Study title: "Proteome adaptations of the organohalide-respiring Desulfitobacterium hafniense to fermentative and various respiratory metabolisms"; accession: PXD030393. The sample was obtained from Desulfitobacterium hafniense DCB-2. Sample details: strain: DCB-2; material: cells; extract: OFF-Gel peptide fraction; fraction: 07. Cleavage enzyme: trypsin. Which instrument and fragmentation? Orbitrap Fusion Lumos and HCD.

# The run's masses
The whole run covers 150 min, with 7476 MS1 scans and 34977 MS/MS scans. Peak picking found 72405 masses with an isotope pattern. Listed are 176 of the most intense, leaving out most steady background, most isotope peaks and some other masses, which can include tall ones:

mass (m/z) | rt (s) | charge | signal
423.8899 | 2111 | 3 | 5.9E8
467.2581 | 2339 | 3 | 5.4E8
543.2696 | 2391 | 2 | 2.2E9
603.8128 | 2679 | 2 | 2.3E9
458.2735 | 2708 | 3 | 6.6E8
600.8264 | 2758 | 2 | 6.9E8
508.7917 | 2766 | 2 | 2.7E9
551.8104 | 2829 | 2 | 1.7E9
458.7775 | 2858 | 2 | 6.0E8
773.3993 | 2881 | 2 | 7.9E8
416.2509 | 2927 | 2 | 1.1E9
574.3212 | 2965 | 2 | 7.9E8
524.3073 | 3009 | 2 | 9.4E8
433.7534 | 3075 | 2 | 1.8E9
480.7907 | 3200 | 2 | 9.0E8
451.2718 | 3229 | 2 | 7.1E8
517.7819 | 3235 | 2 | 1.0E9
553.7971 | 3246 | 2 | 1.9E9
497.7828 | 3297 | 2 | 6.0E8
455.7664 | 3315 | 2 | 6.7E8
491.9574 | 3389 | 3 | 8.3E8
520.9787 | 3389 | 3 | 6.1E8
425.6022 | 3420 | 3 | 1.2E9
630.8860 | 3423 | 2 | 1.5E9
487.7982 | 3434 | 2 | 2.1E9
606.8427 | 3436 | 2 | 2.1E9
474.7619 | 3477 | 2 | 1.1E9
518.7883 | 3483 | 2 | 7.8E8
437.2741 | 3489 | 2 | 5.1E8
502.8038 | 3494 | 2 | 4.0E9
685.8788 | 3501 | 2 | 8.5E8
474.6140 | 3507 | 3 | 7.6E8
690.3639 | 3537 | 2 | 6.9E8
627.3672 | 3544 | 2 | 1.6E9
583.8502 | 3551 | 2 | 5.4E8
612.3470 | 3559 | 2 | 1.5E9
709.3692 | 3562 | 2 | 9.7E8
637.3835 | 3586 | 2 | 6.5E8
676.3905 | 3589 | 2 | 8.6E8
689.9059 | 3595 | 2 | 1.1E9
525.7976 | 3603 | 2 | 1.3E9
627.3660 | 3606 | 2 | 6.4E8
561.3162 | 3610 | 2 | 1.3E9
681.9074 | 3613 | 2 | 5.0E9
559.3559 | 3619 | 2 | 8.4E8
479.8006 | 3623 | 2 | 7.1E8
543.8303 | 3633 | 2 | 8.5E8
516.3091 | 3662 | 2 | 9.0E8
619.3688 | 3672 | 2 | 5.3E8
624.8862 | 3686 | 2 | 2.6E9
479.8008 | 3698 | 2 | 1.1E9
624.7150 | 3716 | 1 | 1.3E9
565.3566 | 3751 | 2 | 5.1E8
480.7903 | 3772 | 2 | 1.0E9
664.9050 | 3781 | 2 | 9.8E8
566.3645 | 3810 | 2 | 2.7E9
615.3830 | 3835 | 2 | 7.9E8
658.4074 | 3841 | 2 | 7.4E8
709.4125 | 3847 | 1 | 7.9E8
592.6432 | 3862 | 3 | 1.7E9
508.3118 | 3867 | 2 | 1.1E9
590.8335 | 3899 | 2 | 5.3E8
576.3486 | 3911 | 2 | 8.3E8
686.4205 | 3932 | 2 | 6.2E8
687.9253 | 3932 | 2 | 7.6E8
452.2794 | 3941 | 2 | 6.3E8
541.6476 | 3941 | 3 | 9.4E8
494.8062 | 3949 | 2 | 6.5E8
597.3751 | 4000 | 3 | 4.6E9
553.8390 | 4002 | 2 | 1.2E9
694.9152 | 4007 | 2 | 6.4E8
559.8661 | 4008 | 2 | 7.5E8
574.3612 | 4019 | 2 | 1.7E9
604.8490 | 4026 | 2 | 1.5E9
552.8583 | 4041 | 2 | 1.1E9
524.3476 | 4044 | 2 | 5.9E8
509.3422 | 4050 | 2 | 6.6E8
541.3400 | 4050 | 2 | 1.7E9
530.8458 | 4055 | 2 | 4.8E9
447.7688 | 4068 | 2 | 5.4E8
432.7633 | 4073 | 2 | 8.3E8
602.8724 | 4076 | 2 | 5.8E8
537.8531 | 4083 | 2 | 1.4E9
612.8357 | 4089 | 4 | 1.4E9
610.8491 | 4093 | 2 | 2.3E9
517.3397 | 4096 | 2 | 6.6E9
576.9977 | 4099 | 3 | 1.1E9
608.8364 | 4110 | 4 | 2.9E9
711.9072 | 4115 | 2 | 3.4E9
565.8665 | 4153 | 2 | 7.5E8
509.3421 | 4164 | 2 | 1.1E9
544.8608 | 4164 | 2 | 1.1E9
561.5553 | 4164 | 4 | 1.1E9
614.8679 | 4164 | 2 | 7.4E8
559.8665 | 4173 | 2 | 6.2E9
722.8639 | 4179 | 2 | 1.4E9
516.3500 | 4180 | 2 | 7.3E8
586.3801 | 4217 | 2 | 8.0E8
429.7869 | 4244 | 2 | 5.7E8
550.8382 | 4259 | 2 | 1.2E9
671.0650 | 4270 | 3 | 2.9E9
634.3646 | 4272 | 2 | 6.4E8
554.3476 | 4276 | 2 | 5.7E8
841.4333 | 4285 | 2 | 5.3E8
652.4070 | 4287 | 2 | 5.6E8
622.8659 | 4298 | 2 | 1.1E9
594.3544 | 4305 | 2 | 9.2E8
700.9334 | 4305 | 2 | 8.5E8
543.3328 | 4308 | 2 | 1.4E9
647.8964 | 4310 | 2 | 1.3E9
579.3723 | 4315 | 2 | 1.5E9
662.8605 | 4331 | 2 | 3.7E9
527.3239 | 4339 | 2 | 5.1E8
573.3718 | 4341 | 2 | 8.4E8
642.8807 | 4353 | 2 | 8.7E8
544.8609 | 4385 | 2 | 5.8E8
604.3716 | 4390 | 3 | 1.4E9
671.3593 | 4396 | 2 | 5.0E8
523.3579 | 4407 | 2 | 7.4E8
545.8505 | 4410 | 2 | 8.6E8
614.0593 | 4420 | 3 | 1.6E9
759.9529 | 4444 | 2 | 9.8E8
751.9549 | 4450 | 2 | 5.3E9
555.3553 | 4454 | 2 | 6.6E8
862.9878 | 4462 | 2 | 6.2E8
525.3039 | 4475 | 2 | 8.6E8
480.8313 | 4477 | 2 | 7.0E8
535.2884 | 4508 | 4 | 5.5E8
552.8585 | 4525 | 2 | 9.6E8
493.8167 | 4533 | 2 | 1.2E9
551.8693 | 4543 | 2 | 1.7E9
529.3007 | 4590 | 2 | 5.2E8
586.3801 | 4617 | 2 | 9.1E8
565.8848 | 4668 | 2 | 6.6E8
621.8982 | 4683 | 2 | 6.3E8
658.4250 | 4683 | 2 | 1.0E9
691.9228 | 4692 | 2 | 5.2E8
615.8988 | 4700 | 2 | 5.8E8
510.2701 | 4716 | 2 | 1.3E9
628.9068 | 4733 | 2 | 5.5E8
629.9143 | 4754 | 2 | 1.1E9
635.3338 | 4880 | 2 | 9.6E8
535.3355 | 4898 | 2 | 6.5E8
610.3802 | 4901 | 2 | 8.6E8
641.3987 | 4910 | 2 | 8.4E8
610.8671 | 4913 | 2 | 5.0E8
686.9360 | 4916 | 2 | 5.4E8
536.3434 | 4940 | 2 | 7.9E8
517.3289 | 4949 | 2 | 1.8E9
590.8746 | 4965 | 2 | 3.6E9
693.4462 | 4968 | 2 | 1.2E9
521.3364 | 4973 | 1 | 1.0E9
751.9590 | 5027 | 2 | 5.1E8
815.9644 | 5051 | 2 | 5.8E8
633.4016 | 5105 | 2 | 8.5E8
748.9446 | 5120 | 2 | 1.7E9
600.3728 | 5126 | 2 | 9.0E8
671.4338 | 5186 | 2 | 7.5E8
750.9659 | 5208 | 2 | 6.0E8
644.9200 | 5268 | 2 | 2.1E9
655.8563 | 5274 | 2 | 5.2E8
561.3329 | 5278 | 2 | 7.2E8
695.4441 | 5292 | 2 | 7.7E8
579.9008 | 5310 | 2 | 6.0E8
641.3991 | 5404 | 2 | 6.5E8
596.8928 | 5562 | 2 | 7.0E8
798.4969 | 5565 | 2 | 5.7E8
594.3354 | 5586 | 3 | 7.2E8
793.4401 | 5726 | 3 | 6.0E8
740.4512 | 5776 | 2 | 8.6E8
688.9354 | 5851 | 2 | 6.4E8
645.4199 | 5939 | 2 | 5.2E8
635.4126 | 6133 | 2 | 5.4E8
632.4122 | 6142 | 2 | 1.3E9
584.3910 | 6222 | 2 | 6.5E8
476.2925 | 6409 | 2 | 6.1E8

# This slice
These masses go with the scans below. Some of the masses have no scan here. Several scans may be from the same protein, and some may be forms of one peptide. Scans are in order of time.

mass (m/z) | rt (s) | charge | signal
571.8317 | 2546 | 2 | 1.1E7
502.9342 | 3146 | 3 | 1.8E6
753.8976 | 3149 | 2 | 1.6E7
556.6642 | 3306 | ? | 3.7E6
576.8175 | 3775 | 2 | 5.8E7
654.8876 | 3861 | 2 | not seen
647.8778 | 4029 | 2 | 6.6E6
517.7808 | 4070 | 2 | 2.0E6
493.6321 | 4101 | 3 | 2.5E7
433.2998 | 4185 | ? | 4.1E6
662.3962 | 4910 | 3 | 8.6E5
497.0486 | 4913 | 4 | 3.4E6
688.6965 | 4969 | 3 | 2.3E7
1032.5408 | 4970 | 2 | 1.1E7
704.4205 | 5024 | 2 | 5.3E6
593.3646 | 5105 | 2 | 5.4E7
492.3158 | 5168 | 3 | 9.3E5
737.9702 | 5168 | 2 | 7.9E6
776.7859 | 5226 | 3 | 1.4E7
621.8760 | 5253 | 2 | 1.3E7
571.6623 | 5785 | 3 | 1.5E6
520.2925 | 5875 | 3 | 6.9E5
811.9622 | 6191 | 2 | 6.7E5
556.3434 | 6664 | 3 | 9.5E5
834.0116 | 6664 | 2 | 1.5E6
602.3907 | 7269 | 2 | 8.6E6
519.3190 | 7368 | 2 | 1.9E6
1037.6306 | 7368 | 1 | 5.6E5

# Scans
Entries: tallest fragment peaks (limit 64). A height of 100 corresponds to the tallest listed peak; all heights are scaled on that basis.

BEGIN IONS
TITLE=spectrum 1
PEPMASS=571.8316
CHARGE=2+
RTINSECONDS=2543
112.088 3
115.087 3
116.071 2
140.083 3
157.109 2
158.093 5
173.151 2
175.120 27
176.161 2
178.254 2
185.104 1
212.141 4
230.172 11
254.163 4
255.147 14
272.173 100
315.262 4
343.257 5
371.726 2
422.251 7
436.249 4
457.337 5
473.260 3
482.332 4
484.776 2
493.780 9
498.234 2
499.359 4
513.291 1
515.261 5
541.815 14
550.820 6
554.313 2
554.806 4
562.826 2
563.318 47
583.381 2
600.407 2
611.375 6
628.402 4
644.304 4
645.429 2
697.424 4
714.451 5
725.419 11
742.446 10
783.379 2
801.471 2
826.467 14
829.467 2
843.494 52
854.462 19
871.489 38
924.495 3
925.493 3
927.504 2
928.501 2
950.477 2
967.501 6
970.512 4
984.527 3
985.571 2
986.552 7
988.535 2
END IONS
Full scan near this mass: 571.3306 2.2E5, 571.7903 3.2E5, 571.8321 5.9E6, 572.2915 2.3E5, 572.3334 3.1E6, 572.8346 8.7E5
Candidates, best first:
- [TMT6plex]-IRENEPR [0.99]
Source protein: Multifunctional fusion protein (secD, B8FQU8)
Fragment annotation: 112.088 (Imm-R-NH3); 157.109 (y1-H2O); 158.093 (y1-NH3); 175.120 (y1); 230.172 (tag ion); 254.163 (y2-H2O); 255.147 (y2-NH3); 272.173 (y2); 315.262 (a1); 343.257 (b1); 371.726 (b4(2+)); 436.249 (b5(2+)); 482.332 (b2-NH3); 484.776 (b6(2+)); 498.234 (y4-NH3); 499.359 (b2); 515.261 (y4); 562.826 (precursor-H2O(2+)); 563.318 (precursor-NH3(2+)); 600.407 (a3); 611.375 (b3-NH3); 628.402 (b3); 644.304 (y5); 714.451 (a4); 725.419 (b4-NH3); 742.446 (b4); 783.379 (y6-NH3); 843.494 (a5); 854.462 (b5-NH3); 871.489 (b5)

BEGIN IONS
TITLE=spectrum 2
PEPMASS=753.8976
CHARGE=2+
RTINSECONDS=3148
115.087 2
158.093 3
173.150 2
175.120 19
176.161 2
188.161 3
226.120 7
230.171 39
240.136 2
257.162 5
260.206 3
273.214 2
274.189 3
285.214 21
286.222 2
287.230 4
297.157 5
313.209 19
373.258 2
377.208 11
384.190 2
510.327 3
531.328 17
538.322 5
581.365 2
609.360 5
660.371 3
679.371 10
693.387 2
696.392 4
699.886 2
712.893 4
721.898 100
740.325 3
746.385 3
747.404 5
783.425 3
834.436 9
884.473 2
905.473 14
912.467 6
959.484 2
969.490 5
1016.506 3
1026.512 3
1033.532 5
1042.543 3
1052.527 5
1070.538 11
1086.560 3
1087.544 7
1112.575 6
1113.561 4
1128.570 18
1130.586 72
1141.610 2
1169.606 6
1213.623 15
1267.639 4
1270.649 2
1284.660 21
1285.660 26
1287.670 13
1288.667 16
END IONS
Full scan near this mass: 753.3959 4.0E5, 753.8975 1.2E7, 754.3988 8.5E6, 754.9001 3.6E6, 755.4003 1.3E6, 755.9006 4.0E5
Candidates, best first:
- [TMT6plex]-M[Oxidation]PQASSEGTVVR [0.99]
Source protein: Lon protease (lon, B8FVH1)
Fragment annotation: 158.093 (y1-NH3); 175.120 (y1); 230.171 (tag ion); 257.162 (y2-NH3); 274.189 (y2); 297.157 (internal PQA); 373.258 (y3); 377.208 (b1); 384.190 (internal PQAS); 531.328 (y5); 538.322 (b3-CH4SO); 609.360 (b4-CH4SO); 660.371 (y6); 696.392 (b5-CH4SO); 721.898 (precursor-CH4SO(2+)); 747.404 (y7); 783.425 (b6-CH4SO); 834.436 (y8); 905.473 (y9); 912.467 (b7-CH4SO); 969.490 (b8-CH4SO); 1016.506 (y10-NH3); 1033.532 (y10); 1070.538 (b9-CH4SO); 1112.575 (y11-H2O); 1113.561 (y11-NH3); 1130.586 (y11); 1169.606 (b10-CH4SO)

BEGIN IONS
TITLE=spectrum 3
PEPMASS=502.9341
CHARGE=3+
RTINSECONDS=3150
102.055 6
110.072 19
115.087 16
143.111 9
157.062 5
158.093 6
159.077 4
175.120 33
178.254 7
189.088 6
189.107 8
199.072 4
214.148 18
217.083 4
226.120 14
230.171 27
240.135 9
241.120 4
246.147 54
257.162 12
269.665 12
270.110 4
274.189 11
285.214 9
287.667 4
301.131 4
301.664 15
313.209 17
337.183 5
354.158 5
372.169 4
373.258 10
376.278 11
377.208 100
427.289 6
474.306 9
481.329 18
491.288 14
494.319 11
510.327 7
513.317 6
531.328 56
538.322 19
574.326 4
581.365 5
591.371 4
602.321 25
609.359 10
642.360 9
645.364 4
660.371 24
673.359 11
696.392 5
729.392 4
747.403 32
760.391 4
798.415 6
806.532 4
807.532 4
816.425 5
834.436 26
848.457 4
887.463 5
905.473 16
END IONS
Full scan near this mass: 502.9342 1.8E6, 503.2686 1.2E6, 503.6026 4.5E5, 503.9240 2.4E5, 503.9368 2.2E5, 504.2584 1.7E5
The same neutral mass as scan 2, in a different charge state and at about the same time. Recurring here: that scan's y1, y2, y3, y5, y6, y7, y8 and y9.
Candidates, best first:
- [TMT6plex]-M[Oxidation]PQASSEGTVVR [0.99]
Source protein: Lon protease (lon, B8FVH1)
Fragment annotation: 102.055 (Imm-E); 158.093 (y1-NH3); 159.077 (internal AS); 175.120 (y1); 189.088 (internal SE-CO); 199.072 (internal SE-H2O); 217.083 (internal SE); 226.120 (internal PQ); 230.171 (tag ion); 257.162 (y2-NH3); 274.189 (y2); 373.258 (y3); 377.208 (b1); 474.306 (y4); 513.317 (y5-H2O); 531.328 (y5); 538.322 (b3-CH4SO); 574.326 (a3); 602.321 (b3); 609.359 (b4-CH4SO); 642.360 (y6-H2O); 645.364 (a4); 660.371 (y6); 673.359 (b4); 696.392 (b5-CH4SO); 729.392 (y7-H2O); 747.403 (y7); 760.391 (b5); 816.425 (y8-H2O); 834.436 (y8); 887.463 (y9-H2O); 905.473 (y9)

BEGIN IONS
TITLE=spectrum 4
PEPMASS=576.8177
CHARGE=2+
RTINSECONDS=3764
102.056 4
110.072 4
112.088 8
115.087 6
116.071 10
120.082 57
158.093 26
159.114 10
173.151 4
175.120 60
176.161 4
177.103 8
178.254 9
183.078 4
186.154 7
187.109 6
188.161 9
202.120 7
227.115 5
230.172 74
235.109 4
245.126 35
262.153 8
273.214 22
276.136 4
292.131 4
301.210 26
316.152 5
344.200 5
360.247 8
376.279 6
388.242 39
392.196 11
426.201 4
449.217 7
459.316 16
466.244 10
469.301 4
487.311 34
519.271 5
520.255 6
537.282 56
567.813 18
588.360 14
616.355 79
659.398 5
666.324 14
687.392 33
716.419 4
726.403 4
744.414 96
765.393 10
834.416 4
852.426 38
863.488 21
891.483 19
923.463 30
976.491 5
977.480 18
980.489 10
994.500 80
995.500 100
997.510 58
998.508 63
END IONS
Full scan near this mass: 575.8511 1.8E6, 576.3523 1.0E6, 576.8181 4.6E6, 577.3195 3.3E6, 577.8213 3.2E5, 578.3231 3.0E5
Candidates, best first:
- [TMT6plex]-ASVEAGFSR [0.99]
Source protein: Multifunctional fusion protein (secD, B8FQU8)
Fragment annotation: 102.056 (Imm-E); 112.088 (Imm-R-NH3); 120.082 (Imm-F); 158.093 (y1-NH3); 159.114 (internal SV-CO); 175.120 (y1); 187.109 (internal SV); 230.172 (tag ion); 235.109 (internal FS); 245.126 (y2-NH3); 262.153 (y2); 273.214 (a1); 276.136 (internal AGF); 292.131 (internal GFS); 301.210 (b1); 316.152 (internal SVE); 360.247 (a2); 388.242 (b2); 392.196 (y3-NH3); 449.217 (y4-NH3); 459.316 (a3); 466.244 (y4); 469.301 (b3-H2O); 487.311 (b3); 519.271 (y5-H2O); 520.255 (y5-NH3); 537.282 (y5); 567.813 (precursor-H2O(2+)); 588.360 (a4); 616.355 (b4); 659.398 (a5); 666.324 (y6); 687.392 (b5); 716.419 (a6); 726.403 (b6-H2O); 744.414 (b6); 765.393 (y7); 834.416 (y8-H2O); 852.426 (y8); 863.488 (a7); 891.483 (b7)

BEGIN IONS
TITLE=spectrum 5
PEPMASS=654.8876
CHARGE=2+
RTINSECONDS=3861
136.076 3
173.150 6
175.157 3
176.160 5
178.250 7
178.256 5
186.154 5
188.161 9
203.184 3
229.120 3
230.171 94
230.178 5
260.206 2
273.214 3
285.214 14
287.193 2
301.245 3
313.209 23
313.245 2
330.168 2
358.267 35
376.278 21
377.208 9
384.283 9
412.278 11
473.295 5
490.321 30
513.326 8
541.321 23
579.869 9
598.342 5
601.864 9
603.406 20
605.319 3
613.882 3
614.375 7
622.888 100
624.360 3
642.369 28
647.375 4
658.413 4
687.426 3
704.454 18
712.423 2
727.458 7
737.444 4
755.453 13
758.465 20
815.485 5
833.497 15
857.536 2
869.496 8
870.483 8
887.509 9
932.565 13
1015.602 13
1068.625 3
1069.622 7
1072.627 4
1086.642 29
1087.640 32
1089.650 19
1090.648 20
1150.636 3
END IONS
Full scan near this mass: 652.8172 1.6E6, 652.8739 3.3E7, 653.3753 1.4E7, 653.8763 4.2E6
Candidates, best first:
- [TMT6plex]-M[Oxidation]VETINK[TMT6plex] [0.99]
Source protein: RNA polymerase sigma factor SigA (sigA, B8FTY1)
Fragment annotation: 230.171 (tag ion); 358.267 (y1-H2O); 376.278 (y1); 377.208 (b1); 412.278 (b2-CH4SO); 473.295 (y2-NH3); 490.321 (y2); 541.321 (b3-CH4SO); 603.406 (y3); 605.319 (b3); 622.888 (precursor-CH4SO(2+)); 642.369 (b4-CH4SO); 687.426 (y4-NH3); 704.454 (y4); 755.453 (b5-CH4SO); 815.485 (y5-H2O); 833.497 (y5); 869.496 (b6-CH4SO); 932.565 (y6)

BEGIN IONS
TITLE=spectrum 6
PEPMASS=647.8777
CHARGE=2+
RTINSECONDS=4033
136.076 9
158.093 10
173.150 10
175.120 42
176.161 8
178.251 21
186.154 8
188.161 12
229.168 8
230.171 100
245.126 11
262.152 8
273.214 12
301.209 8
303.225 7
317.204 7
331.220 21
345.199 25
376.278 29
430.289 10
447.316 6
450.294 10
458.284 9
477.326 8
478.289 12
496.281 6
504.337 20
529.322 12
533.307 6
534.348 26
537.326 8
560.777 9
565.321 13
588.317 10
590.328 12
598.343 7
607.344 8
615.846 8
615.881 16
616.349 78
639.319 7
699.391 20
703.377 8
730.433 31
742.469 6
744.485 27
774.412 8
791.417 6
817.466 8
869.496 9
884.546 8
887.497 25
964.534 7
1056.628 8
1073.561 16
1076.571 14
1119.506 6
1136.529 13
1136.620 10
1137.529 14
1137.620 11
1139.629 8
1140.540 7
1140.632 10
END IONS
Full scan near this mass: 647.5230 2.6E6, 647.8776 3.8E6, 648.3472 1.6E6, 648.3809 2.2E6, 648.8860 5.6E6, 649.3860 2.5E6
Candidates, best first:
- [TMT6plex]-TFSPEGAK[TMT6plex] [0.99]
Source protein: Multifunctional fusion protein (secD, B8FQU8)
Fragment annotation: 230.171 (tag ion); 303.225 (a1); 331.220 (b1); 376.278 (y1); 430.289 (y2-NH3); 447.316 (y2); 450.294 (a2); 478.289 (b2); 504.337 (y3); 537.326 (a3); 565.321 (b3); 616.349 (y4-NH3); 730.433 (y5); 791.417 (b5); 817.466 (y6); 964.534 (y7)

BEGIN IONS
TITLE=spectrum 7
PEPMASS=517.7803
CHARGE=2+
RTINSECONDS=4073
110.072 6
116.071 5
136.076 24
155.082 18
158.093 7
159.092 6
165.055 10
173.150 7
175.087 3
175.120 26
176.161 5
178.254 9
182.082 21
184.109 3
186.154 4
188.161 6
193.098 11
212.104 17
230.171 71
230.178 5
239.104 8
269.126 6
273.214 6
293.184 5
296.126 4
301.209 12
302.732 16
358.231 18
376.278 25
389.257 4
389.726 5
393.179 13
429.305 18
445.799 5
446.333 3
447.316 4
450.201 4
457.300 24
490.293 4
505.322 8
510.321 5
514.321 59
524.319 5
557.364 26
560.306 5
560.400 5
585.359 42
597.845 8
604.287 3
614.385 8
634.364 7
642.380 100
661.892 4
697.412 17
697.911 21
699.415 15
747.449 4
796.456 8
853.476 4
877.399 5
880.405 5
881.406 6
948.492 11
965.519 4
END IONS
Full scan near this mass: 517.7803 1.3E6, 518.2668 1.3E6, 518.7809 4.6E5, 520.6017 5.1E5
Candidates, best first:
- [TMT6plex]-AGVGAGPGGY [0.99]
Source protein: Nickel-dependent hydrogenase large subunit (Dhaf_3270, B8G2D8)
Fragment annotation: 136.076 (Imm-Y); 155.082 (internal GP); 182.082 (y1); 212.104 (internal GPG); 230.171 (tag ion); 239.104 (y2); 269.126 (internal GPGG); 273.214 (a1); 296.126 (y3); 301.209 (b1); 358.231 (b2); 393.179 (y4); 429.305 (a3); 450.201 (y5); 457.300 (b3); 514.321 (b4); 557.364 (a5); 585.359 (b5); 614.385 (a6); 642.380 (b6); 796.456 (b8); 853.476 (b9)

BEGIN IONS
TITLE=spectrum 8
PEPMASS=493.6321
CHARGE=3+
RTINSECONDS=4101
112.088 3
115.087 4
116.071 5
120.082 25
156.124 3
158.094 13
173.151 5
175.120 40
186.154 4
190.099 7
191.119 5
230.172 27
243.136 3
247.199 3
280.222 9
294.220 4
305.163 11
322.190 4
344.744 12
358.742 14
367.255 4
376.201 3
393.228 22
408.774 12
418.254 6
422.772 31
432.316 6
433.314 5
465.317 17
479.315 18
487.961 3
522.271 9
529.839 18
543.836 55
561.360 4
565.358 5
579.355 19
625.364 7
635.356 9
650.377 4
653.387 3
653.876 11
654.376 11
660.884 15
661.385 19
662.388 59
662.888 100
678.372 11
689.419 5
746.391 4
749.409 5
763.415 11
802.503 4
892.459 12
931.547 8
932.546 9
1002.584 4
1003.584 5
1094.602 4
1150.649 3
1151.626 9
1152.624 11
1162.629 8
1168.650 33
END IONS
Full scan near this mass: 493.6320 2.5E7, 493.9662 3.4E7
Candidates, best first:
- [TMT6plex]-K[TMT6plex]EQLEAFR [0.99]
Source protein: Nickel-dependent hydrogenase large subunit (Dhaf_3270, B8G2D8)
Fragment annotation: 112.088 (Imm-R-NH3); 120.082 (Imm-F); 158.094 (y1-NH3); 175.120 (y1); 230.172 (tag ion); 294.220 (b1(2+)); 305.163 (y2-NH3); 322.190 (y2); 358.742 (b2(2+)); 376.201 (y3-NH3); 393.228 (y3); 422.772 (b3(2+)); 479.315 (b4(2+)); 487.961 (precursor-NH3(3+)); 522.271 (y4); 543.836 (b5(2+)); 579.355 (b6(2+)); 635.356 (y5); 746.391 (y6-NH3); 763.415 (y6); 892.459 (y7)

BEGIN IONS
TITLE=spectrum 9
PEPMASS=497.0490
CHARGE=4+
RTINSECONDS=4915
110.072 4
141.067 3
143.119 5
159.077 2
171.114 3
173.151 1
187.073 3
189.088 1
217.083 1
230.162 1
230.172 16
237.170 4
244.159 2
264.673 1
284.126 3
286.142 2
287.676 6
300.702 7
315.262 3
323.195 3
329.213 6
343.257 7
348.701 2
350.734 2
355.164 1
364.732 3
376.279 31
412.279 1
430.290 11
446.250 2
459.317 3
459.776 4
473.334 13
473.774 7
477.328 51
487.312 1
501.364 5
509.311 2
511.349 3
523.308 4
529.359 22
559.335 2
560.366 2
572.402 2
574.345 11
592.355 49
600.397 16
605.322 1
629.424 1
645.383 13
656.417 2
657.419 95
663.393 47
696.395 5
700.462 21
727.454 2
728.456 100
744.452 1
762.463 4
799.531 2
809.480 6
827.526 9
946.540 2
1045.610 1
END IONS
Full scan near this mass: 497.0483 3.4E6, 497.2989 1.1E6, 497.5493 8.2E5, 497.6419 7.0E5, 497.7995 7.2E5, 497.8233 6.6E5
Candidates, best first:
- [TMT6plex]-TDLHIHVPEGAIPK[TMT6plex] [0.90]
Source protein: Lon protease (lon, B8FVH1)
Fragment annotation: 110.072 (Imm-H); 230.172 (tag ion); 237.170 (y2(2+)); 348.701 (b4(2+)); 376.279 (y1); 446.250 (b2); 473.334 (y2); 473.774 (b6(2+)); 523.308 (b7(2+)); 559.335 (b3); 696.395 (b4); 809.480 (b5); 946.540 (b6); 1045.610 (b7)
Likely co-fragmented peptide: [TMT6plex]-ISVAGAVADTK[TMT6plex], 3+, precursor 497.31. Ions: 430.290 (b2); 477.328 (y2); 529.359 (b3); 592.355 (y3); 600.397 (b4); 657.419 (b5); 663.393 (y4); 728.456 (b6); 762.463 (y5); 827.526 (b7)

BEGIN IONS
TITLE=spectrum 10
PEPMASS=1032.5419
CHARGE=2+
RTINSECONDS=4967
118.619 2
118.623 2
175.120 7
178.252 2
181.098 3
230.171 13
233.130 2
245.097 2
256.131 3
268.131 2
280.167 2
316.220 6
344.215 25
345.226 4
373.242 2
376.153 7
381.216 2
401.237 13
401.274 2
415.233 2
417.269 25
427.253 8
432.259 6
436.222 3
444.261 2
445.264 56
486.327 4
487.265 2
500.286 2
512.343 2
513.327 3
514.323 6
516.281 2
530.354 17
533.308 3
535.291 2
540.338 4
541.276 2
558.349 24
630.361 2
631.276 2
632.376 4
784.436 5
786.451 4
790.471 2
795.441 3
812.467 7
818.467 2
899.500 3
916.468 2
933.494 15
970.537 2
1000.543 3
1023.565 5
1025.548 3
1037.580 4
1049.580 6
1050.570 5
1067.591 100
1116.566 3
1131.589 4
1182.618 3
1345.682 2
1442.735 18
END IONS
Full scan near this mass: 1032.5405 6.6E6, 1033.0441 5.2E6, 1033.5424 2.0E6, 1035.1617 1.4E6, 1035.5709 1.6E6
Candidates, best first:
- [TMT6plex]-NTIPYDPASPM[Oxidation]VTSGIR [0.99]
Source protein: Serine hydroxymethyltransferase (glyA, B8FZ69)
Fragment annotation: 175.120 (y1); 230.171 (tag ion); 245.097 (internal PM[Oxidation]); 256.131 (internal PAS); 316.220 (a1); 344.215 (b1); 345.226 (y3); 376.153 (internal PYD); 415.233 (y4-NH3); 417.269 (a2); 427.253 (b2-H2O); 432.259 (y4); 445.264 (b2); 516.281 (y5-NH3); 530.354 (a3); 533.308 (y5); 540.338 (b3-H2O); 558.349 (b3); 631.276 (internal PYDPAS); 632.376 (y6); 790.471 (a5); 812.467 (y8-CH4SO); 818.467 (b5); 899.500 (y9-CH4SO); 916.468 (b6-NH3); 933.494 (b6); 970.537 (y10-CH4SO); 1000.543 (precursor-CH4SO(2+)); 1067.591 (y11-CH4SO); 1131.589 (y11); 1182.618 (y12-CH4SO); 1345.682 (y13-CH4SO); 1442.735 (y14-CH4SO)

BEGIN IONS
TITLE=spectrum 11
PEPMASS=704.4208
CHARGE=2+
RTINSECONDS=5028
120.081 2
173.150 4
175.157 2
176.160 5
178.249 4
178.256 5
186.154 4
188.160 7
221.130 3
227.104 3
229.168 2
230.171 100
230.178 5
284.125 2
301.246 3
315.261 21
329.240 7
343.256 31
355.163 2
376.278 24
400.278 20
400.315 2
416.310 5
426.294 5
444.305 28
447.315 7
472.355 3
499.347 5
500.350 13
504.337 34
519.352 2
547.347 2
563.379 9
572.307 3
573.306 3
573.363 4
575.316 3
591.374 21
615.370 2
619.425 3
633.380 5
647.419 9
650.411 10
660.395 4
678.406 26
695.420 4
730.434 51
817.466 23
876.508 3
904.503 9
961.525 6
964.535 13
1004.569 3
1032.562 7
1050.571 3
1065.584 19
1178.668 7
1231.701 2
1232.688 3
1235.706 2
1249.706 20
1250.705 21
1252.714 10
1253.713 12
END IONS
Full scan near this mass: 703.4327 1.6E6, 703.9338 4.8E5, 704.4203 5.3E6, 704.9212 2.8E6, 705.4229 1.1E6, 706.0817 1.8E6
Compared with scan 6, this peptide measures about 113.09 Da heavier. Recurring here: scan 6's y1, y2, y3, y5, y6 and y7. Moved by the same mass: scan 6's b1 to 444.305 (b2 here), b2 to 591.374 (b3 here), b3 to 678.406 (b4 here), b5 to 904.503 (b6 here).
Candidates, best first:
- [TMT6plex]-LTFSPEGAK[TMT6plex] [0.99]
Source protein: Multifunctional fusion protein (secD, B8FQU8)
Fragment annotation: 120.081 (Imm-F); 227.104 (internal PE); 230.171 (tag ion); 284.125 (internal PEG); 315.261 (a1); 343.256 (b1); 355.163 (internal PEGA); 376.278 (y1); 416.310 (a2); 426.294 (b2-H2O); 444.305 (b2); 447.315 (y2); 504.337 (y3); 563.379 (a3); 573.363 (b3-H2O); 591.374 (b3); 615.370 (y4-H2O); 633.380 (y4); 650.411 (a4); 660.395 (b4-H2O); 678.406 (b4); 695.420 (precursor-H2O(2+)); 730.434 (y5); 817.466 (y6); 876.508 (a6); 904.503 (b6); 961.525 (b7); 964.535 (y7); 1004.569 (a8); 1032.562 (b8); 1065.584 (y8)

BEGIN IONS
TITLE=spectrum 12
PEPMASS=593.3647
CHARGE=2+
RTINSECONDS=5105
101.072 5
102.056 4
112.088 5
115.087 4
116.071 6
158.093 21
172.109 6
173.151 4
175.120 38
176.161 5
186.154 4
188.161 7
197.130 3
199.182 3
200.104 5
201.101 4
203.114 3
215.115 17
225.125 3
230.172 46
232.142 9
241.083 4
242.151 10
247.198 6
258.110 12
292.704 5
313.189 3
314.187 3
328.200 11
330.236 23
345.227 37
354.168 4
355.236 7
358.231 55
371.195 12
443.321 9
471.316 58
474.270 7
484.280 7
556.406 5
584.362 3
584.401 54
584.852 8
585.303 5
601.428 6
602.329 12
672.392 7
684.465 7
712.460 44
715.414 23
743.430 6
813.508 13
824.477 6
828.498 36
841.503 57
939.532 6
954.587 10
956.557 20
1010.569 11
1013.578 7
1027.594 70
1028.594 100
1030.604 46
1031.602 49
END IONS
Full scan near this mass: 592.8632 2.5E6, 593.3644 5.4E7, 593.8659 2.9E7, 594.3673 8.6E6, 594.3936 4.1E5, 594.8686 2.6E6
Candidates, best first:
- [TMT6plex]-QLLQELGR [0.99]
Source protein: RNA polymerase sigma factor SigA (sigA, B8FTY1)
Fragment annotation: 101.072 (Imm-Q); 102.056 (Imm-E); 112.088 (Imm-R-NH3); 158.093 (y1-NH3); 175.120 (y1); 215.115 (y2-NH3); 230.172 (tag ion); 232.142 (y2); 242.151 (internal LQ); 258.110 (internal QE); 328.200 (y3-NH3); 330.236 (a1); 345.227 (y3); 355.236 (internal LLQ); 358.231 (b1); 371.195 (internal LQE); 443.321 (a2); 471.316 (b2); 474.270 (y4); 484.280 (internal LLQE); 556.406 (a3); 584.362 (precursor-H2O(2+)); 584.401 (b3); 584.852 (precursor-NH3(2+)); 585.303 (y5-NH3); 602.329 (y5); 684.465 (a4); 712.460 (b4); 715.414 (y6); 813.508 (a5); 824.477 (b5-NH3); 828.498 (y7); 841.503 (b5); 954.587 (b6)

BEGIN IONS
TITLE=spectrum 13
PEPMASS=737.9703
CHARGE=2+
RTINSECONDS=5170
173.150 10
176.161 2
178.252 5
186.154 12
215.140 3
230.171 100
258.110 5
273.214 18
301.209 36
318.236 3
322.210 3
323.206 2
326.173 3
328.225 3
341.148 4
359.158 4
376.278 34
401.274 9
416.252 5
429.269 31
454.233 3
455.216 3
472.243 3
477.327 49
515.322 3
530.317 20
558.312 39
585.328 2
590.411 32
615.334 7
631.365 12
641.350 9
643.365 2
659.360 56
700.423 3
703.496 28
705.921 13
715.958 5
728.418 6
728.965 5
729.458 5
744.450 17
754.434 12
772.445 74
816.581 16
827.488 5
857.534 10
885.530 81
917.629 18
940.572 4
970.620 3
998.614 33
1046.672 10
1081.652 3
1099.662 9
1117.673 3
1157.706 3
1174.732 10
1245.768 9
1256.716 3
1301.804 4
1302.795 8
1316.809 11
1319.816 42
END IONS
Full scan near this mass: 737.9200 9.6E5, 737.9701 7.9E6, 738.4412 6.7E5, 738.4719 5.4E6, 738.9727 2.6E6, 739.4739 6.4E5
Candidates, best first:
- [TMT6plex]-AQETLLITK[TMT6plex] [0.99]
Source protein: Nickel-dependent hydrogenase large subunit (Dhaf_3270, B8G2D8)
Fragment annotation: 215.140 (internal TL); 230.171 (tag ion); 258.110 (internal QE); 273.214 (a1); 301.209 (b1); 328.225 (internal TLL); 341.148 (internal QET-H2O); 359.158 (internal QET); 376.278 (y1); 401.274 (a2); 429.269 (b2); 472.243 (internal QETL); 477.327 (y2); 515.322 (y7-NH3(2+)); 530.317 (a3); 558.312 (b3); 590.411 (y3); 631.365 (a4); 641.350 (b4-H2O); 659.360 (b4); 703.496 (y4); 728.965 (precursor-H2O(2+)); 729.458 (precursor-NH3(2+)); 744.450 (a5); 754.434 (b5-H2O); 772.445 (b5); 816.581 (y5); 857.534 (a6); 885.530 (b6); 917.629 (y6); 970.620 (a7); 998.614 (b7); 1046.672 (y7); 1081.652 (b8-H2O); 1099.662 (b8); 1157.706 (y8-NH3); 1174.732 (y8)

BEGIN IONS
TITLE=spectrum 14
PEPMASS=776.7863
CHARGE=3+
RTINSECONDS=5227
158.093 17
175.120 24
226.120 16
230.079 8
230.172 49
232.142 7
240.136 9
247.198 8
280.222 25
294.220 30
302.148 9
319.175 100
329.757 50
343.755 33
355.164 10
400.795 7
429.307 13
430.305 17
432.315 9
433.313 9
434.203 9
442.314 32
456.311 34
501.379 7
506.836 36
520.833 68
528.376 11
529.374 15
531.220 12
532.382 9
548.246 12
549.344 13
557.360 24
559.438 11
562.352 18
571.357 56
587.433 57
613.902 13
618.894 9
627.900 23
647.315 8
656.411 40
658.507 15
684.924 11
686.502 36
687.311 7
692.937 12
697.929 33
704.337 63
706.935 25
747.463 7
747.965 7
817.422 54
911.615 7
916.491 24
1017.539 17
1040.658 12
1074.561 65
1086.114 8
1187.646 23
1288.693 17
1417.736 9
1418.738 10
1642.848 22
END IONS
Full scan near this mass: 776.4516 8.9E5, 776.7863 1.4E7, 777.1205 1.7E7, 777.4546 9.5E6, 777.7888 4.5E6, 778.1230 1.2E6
Candidates, best first:
- [TMT6plex]-K[TMT6plex]VPQETLGTVLGVNDSGR [0.99]
Source protein: Lon protease (lon, B8FVH1)
Fragment annotation: 158.093 (y1-NH3); 175.120 (y1); 226.120 (internal PQ); 230.079 (internal ND); 230.172 (tag ion); 232.142 (y2); 294.220 (b1(2+)); 302.148 (y3-NH3); 319.175 (y3); 343.755 (b2(2+)); 355.164 (internal PQE); 434.203 (y4); 456.311 (b4(2+)); 520.833 (b5(2+)); 531.220 (y5-NH3); 548.246 (y5); 559.438 (a1); 562.352 (b6-H2O(2+)); 571.357 (b6(2+)); 587.433 (b1); 618.894 (b7-H2O(2+)); 627.900 (b7(2+)); 647.315 (y6); 656.411 (b8(2+)); 658.507 (a2); 686.502 (b2); 687.311 (y7-NH3); 697.929 (b9-H2O(2+)); 704.337 (y7); 706.935 (b9(2+)); 747.463 (b10-H2O(2+)); 747.965 (b10-H2O(2+) iso1); 817.422 (y8); 911.615 (b4); 916.491 (y9); 1017.539 (y10); 1040.658 (b5); 1074.561 (y11); 1187.646 (y12); 1288.693 (y13); 1417.736 (y14); 1418.738 (y14 iso1); 1642.848 (y16)

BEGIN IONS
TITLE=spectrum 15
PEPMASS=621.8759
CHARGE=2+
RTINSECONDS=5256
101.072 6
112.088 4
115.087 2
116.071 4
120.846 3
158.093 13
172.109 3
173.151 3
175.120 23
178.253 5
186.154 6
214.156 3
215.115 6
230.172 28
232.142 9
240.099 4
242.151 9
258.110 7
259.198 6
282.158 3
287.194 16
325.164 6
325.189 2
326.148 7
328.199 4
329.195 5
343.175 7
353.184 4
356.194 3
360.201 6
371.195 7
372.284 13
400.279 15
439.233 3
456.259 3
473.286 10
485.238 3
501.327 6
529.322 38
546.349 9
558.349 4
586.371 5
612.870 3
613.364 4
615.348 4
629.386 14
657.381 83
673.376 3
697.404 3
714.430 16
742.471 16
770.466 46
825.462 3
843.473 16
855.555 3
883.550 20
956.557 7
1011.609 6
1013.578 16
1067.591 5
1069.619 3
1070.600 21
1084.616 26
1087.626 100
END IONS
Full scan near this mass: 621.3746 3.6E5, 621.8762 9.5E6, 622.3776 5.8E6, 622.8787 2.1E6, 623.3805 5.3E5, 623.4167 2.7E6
Candidates, best first:
- [TMT6plex]-GIEQILQGR [0.99]
Source protein: Nickel-dependent hydrogenase large subunit (Dhaf_3270, B8G2D8)
Fragment annotation: 101.072 (Imm-Q); 112.088 (Imm-R-NH3); 158.093 (y1-NH3); 175.120 (y1); 214.156 (internal QI-CO); 215.115 (y2-NH3); 230.172 (tag ion); 232.142 (y2); 240.099 (internal EQ-H2O); 242.151 (internal QI); 258.110 (internal EQ); 259.198 (a1); 287.194 (b1); 343.175 (y3-NH3); 353.184 (internal IEQ-H2O); 360.201 (y3); 371.195 (internal IEQ); 372.284 (a2); 400.279 (b2); 456.259 (y4-NH3); 473.286 (y4); 501.327 (a3); 529.322 (b3); 586.371 (y5); 612.870 (precursor-H2O(2+)); 613.364 (precursor-NH3(2+)); 629.386 (a4); 657.381 (b4); 697.404 (y6-NH3); 714.430 (y6); 742.471 (a5); 770.466 (b5); 825.462 (y7-H2O); 843.473 (y7); 855.555 (a6); 883.550 (b6); 956.557 (y8); 1011.609 (b7)

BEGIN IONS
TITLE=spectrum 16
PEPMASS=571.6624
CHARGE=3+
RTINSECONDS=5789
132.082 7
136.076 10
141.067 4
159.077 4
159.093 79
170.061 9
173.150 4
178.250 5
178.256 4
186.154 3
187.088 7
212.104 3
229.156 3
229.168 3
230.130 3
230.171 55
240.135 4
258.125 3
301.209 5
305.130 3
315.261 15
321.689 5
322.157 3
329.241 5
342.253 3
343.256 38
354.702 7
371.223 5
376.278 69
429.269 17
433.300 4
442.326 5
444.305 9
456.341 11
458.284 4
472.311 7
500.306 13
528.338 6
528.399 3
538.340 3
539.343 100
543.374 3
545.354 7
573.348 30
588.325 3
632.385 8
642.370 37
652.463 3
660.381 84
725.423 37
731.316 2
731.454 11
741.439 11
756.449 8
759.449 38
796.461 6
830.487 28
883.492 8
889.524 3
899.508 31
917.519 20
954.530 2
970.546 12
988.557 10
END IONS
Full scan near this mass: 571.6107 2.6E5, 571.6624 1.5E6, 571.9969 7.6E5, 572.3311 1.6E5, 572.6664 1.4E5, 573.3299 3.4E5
Candidates, best first:
- [TMT6plex]-ITESVASAWYK[TMT6plex] [0.99]
Source protein: Nickel-dependent hydrogenase large subunit (Dhaf_3270, B8G2D8)
Fragment annotation: 136.076 (Imm-Y); 141.067 (internal AS-H2O); 159.077 (internal AS); 159.093 (Imm-W); 230.130 (internal AW-CO); 230.171 (tag ion); 258.125 (internal AW); 315.261 (a1); 343.256 (b1); 354.702 (y3-NH3(2+)); 376.278 (y1); 444.305 (b2); 539.343 (y2); 545.354 (a3); 573.348 (b3); 632.385 (a4); 642.370 (b4-H2O); 660.381 (b4); 725.423 (y3); 731.454 (a5); 741.439 (b5-H2O); 759.449 (b5); 796.461 (y4); 830.487 (b6); 883.492 (y5); 889.524 (a7); 899.508 (b7-H2O); 917.519 (b7); 954.530 (y6); 970.546 (b8-H2O); 988.557 (b8)

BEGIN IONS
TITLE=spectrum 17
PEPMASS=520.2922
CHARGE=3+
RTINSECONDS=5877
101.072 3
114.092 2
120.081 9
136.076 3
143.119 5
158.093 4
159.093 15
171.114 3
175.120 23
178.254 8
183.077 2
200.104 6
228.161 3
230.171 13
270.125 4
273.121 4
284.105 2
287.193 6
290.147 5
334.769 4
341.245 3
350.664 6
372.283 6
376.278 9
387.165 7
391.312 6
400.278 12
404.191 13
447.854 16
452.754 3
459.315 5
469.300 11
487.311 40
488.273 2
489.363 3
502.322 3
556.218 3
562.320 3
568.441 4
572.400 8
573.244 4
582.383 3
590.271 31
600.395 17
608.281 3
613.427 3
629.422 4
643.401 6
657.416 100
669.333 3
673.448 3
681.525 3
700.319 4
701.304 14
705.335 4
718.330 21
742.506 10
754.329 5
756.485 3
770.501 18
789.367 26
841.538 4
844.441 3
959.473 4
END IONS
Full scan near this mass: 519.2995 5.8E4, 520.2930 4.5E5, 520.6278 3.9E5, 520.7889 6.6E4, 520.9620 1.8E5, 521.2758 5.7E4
Candidates, best first:
- [TMT6plex]-GLSLGLAQWNDR [0.99]
Source protein: Uncharacterized protein (Dhaf_1087, B8FZS3)
Fragment annotation: 101.072 (Imm-Q); 143.119 (internal LG-CO); 158.093 (y1-NH3); 159.093 (Imm-W); 171.114 (internal LG); 175.120 (y1); 200.104 (internal AQ); 230.171 (tag ion); 273.121 (y2-NH3); 287.193 (b1); 290.147 (y2); 350.664 (y5-H2O(2+)); 372.283 (a2); 387.165 (y3-NH3); 400.278 (b2); 404.191 (y3); 459.315 (a3); 469.300 (b3-H2O); 487.311 (b3); 572.400 (a4); 573.244 (y4-NH3); 582.383 (b4-H2O); 590.271 (y4); 600.395 (b4); 629.422 (a5); 657.416 (b5); 700.319 (y5-H2O); 701.304 (y5-NH3); 718.330 (y5); 742.506 (a6); 770.501 (b6); 789.367 (y6); 841.538 (b7); 959.473 (y8)

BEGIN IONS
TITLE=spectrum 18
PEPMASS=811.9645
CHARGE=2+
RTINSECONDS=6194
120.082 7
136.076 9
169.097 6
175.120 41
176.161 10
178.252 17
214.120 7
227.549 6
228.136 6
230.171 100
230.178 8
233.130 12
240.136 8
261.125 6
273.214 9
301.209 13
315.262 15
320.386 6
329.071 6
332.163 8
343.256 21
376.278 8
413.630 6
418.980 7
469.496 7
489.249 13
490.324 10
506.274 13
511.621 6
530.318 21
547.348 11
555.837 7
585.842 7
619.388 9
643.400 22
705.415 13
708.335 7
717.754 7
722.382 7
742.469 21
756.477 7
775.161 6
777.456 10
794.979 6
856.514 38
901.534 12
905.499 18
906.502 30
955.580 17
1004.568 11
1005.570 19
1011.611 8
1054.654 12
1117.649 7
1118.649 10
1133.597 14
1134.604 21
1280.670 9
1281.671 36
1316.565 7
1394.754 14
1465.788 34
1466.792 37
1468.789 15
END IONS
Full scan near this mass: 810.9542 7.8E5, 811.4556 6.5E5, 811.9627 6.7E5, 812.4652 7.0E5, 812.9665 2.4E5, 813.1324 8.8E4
Candidates, best first:
- [TMT6plex]-LFGASAEVLPYAR [0.99]
Source protein: Multidrug export protein MepA (Dhaf_1652, B8FPH3)
Fragment annotation: 120.082 (Imm-F); 136.076 (Imm-Y); 175.120 (y1); 230.171 (tag ion); 315.262 (a1); 332.163 (internal PYA); 343.256 (b1); 489.249 (y4-NH3); 490.324 (b2); 506.274 (y4); 547.348 (b3); 705.415 (b5); 905.499 (b7); 1004.568 (b8); 1117.649 (b9); 1133.597 (y11); 1280.670 (y12)

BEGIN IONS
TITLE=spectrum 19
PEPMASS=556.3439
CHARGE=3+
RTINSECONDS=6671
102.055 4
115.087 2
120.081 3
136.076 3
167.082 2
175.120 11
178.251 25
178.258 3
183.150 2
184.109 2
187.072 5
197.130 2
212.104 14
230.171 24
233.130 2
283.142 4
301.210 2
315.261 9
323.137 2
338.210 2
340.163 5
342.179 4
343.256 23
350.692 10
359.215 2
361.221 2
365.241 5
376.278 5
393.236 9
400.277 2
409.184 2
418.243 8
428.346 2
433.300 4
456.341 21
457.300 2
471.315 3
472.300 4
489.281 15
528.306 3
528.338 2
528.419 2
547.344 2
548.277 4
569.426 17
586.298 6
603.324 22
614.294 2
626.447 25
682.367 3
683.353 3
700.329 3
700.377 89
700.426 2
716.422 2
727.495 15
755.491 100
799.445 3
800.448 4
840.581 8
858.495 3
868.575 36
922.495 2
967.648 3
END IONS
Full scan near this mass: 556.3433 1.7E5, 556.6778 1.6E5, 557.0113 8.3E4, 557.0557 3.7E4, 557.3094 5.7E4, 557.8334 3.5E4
Candidates, best first:
- [TMT6plex]-LILGELVPNAGSVR [0.99]
Source protein: ABC transporter related (Dhaf_0043, B8FY07)
Fragment annotation: 102.055 (Imm-E); 175.120 (y1); 184.109 (internal PN-CO); 187.072 (internal GE); 197.130 (internal VP); 212.104 (internal PN); 230.171 (tag ion); 283.142 (internal PNA); 315.261 (a1); 340.163 (internal PNAG); 342.179 (y7-NH3(2+)); 343.256 (b1); 350.692 (y7(2+)); 361.221 (y3); 418.243 (y4); 428.346 (a2); 456.341 (b2); 489.281 (y5); 569.426 (b3); 586.298 (y6-NH3); 603.324 (y6); 626.447 (b4); 682.367 (y7-H2O); 683.353 (y7-NH3); 700.377 (y7); 727.495 (a5); 755.491 (b5); 799.445 (y8); 840.581 (a6); 868.575 (b6); 967.648 (b7)

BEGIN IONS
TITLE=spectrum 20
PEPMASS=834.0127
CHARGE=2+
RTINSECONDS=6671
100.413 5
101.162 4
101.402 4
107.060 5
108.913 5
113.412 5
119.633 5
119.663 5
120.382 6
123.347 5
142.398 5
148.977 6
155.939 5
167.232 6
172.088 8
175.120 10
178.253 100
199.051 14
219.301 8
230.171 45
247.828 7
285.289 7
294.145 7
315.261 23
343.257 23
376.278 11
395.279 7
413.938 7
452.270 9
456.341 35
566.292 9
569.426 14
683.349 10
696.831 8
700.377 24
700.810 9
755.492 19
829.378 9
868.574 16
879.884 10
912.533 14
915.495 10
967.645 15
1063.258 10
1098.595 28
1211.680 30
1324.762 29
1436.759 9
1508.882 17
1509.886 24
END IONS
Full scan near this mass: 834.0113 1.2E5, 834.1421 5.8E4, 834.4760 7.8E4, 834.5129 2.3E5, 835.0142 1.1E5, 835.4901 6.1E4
The same neutral mass as scan 19, at another charge and at about the same time. Recurring here: that scan's b1, b2, b3, b5, b6, b7, y1 and y7.
Candidates, best first:
- [TMT6plex]-LILGELVPNAGSVR [0.99]
Source protein: ABC transporter related (Dhaf_0043, B8FY07)
Fragment annotation: 175.120 (y1); 230.171 (tag ion); 315.261 (a1); 343.257 (b1); 456.341 (b2); 569.426 (b3); 683.349 (y7-NH3); 700.377 (y7); 755.492 (b5); 868.574 (b6); 912.533 (y9); 967.645 (b7); 1098.595 (y11); 1211.680 (y12); 1324.762 (y13)

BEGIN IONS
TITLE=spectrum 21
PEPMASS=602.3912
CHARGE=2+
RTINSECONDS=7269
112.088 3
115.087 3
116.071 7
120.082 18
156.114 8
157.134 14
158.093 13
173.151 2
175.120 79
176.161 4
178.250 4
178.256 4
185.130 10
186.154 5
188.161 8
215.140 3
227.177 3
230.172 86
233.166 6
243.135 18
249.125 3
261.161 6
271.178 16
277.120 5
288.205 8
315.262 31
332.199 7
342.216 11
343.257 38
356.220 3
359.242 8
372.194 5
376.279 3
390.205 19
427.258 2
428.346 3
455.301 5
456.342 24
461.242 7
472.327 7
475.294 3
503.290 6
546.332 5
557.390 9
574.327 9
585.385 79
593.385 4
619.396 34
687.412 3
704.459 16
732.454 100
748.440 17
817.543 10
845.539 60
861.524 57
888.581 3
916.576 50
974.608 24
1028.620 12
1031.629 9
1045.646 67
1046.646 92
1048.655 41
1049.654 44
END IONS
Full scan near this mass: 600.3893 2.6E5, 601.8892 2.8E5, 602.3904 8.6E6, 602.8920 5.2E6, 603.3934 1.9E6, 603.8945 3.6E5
Candidates, best first:
- [TMT6plex]-ILEFLAIR [0.99]
Source protein: Lon protease (lon, B8FVH1)
Fragment annotation: 112.088 (Imm-R-NH3); 120.082 (Imm-F); 157.134 (internal LA-CO); 158.093 (y1-NH3); 175.120 (y1); 185.130 (internal LA); 215.140 (internal LE-CO); 230.172 (tag ion); 233.166 (internal FL-CO); 243.135 (internal LE); 249.125 (internal EF-CO); 261.161 (internal FL); 271.178 (y2-NH3); 277.120 (internal EF); 288.205 (y2); 315.262 (a1); 332.199 (internal FLA); 342.216 (y3-NH3); 343.257 (b1); 359.242 (y3); 372.194 (internal LEF-H2O); 390.205 (internal LEF); 428.346 (a2); 455.301 (y4-NH3); 456.342 (b2); 461.242 (internal EFLA); 472.327 (y4); 503.290 (internal LEFL); 557.390 (a3); 585.385 (b3); 593.385 (precursor-H2O(2+)); 619.396 (y5); 704.459 (a4); 732.454 (b4); 748.440 (y6); 817.543 (a5); 845.539 (b5); 861.524 (y7); 888.581 (a6); 916.576 (b6)

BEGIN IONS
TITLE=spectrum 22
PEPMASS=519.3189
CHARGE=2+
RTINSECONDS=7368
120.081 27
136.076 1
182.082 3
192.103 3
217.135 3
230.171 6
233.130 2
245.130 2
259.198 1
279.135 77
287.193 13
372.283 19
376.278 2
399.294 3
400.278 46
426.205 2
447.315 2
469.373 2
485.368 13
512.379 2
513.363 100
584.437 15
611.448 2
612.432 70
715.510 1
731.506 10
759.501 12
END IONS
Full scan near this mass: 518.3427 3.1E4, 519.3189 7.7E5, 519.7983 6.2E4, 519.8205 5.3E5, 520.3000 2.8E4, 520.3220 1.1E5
Candidates, best first:
- [TMT6plex]-GILVFPY [0.99]
Source protein: Lon protease (lon, B8FVH1)
Fragment annotation: 120.081 (Imm-F); 136.076 (Imm-Y); 182.082 (y1); 217.135 (internal FP-CO); 230.171 (tag ion); 245.130 (internal FP); 259.198 (a1); 279.135 (y2); 287.193 (b1); 372.283 (a2); 400.278 (b2); 426.205 (y3); 485.368 (a3); 513.363 (b3); 584.437 (a4); 612.432 (b4); 731.506 (a5); 759.501 (b5)

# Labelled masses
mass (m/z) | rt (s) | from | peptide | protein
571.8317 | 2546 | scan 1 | [TMT6plex]-IRENEPR | secD
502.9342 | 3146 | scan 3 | [TMT6plex]-M[Oxidation]PQASSEGTVVR | lon
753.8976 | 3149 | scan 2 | [TMT6plex]-M[Oxidation]PQASSEGTVVR | lon
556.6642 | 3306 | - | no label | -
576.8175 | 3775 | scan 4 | [TMT6plex]-ASVEAGFSR | secD
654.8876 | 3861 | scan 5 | [TMT6plex]-M[Oxidation]VETINK[TMT6plex] | sigA
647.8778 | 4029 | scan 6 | [TMT6plex]-TFSPEGAK[TMT6plex] | secD
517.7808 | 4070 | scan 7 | [TMT6plex]-AGVGAGPGGY | Nickel-dependent hydrogenase large subunit (B8G2D8)
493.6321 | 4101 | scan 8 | [TMT6plex]-K[TMT6plex]EQLEAFR | Nickel-dependent hydrogenase large subunit (B8G2D8)
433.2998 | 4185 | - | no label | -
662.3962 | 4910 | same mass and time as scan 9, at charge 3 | [TMT6plex]-TDLHIHVPEGAIPK[TMT6plex] | lon
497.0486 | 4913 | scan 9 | [TMT6plex]-TDLHIHVPEGAIPK[TMT6plex] | lon
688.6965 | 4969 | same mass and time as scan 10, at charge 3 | [TMT6plex]-NTIPYDPASPM[Oxidation]VTSGIR | glyA
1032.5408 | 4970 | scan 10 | [TMT6plex]-NTIPYDPASPM[Oxidation]VTSGIR | glyA
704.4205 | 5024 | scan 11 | [TMT6plex]-LTFSPEGAK[TMT6plex] | secD
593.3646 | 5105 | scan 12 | [TMT6plex]-QLLQELGR | sigA
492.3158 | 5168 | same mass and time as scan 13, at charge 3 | [TMT6plex]-AQETLLITK[TMT6plex] | Nickel-dependent hydrogenase large subunit (B8G2D8)
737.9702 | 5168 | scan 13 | [TMT6plex]-AQETLLITK[TMT6plex] | Nickel-dependent hydrogenase large subunit (B8G2D8)
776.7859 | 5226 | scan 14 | [TMT6plex]-K[TMT6plex]VPQETLGTVLGVNDSGR | lon
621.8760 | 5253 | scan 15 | [TMT6plex]-GIEQILQGR | Nickel-dependent hydrogenase large subunit (B8G2D8)
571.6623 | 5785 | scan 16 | [TMT6plex]-ITESVASAWYK[TMT6plex] | Nickel-dependent hydrogenase large subunit (B8G2D8)
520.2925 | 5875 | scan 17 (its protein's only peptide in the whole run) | [TMT6plex]-GLSLGLAQWNDR | Uncharacterized protein (B8FZS3) (rests on one peptide)
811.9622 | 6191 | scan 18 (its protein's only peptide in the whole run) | [TMT6plex]-LFGASAEVLPYAR | Multidrug export protein MepA (B8FPH3) (rests on one peptide)
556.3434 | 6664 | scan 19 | [TMT6plex]-LILGELVPNAGSVR | ABC transporter related (B8FY07)
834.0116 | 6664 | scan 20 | [TMT6plex]-LILGELVPNAGSVR | ABC transporter related (B8FY07)
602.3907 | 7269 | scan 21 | [TMT6plex]-ILEFLAIR | lon
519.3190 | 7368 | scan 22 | [TMT6plex]-GILVFPY | lon
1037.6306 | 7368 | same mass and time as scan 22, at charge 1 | [TMT6plex]-GILVFPY | lon

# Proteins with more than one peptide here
- Scans 1, 4, 6 and 11: 4 peptides of Multifunctional fusion protein (secD, B8FQU8). These scans cover residues 149-157, 327-335 and 639-645 of its 735 residues.
- Scans 2, 3, 9, 14, 21 and 22: 5 peptides of Lon protease (lon, B8FVH1). These scans cover residues 14-20, 144-161, 278-289, 331-338 and 659-672 of its 804 residues.
- Scans 5 and 12: 2 peptides of RNA polymerase sigma factor SigA (sigA, B8FTY1). These scans cover residues 216-222 and 229-236 of its 372 residues.
- Scans 7, 8, 13, 15 and 16: 5 peptides of Nickel-dependent hydrogenase large subunit (Dhaf_3270, B8G2D8). These scans cover residues 40-48, 213-220, 252-261, 299-309 and 381-389 of its 517 residues.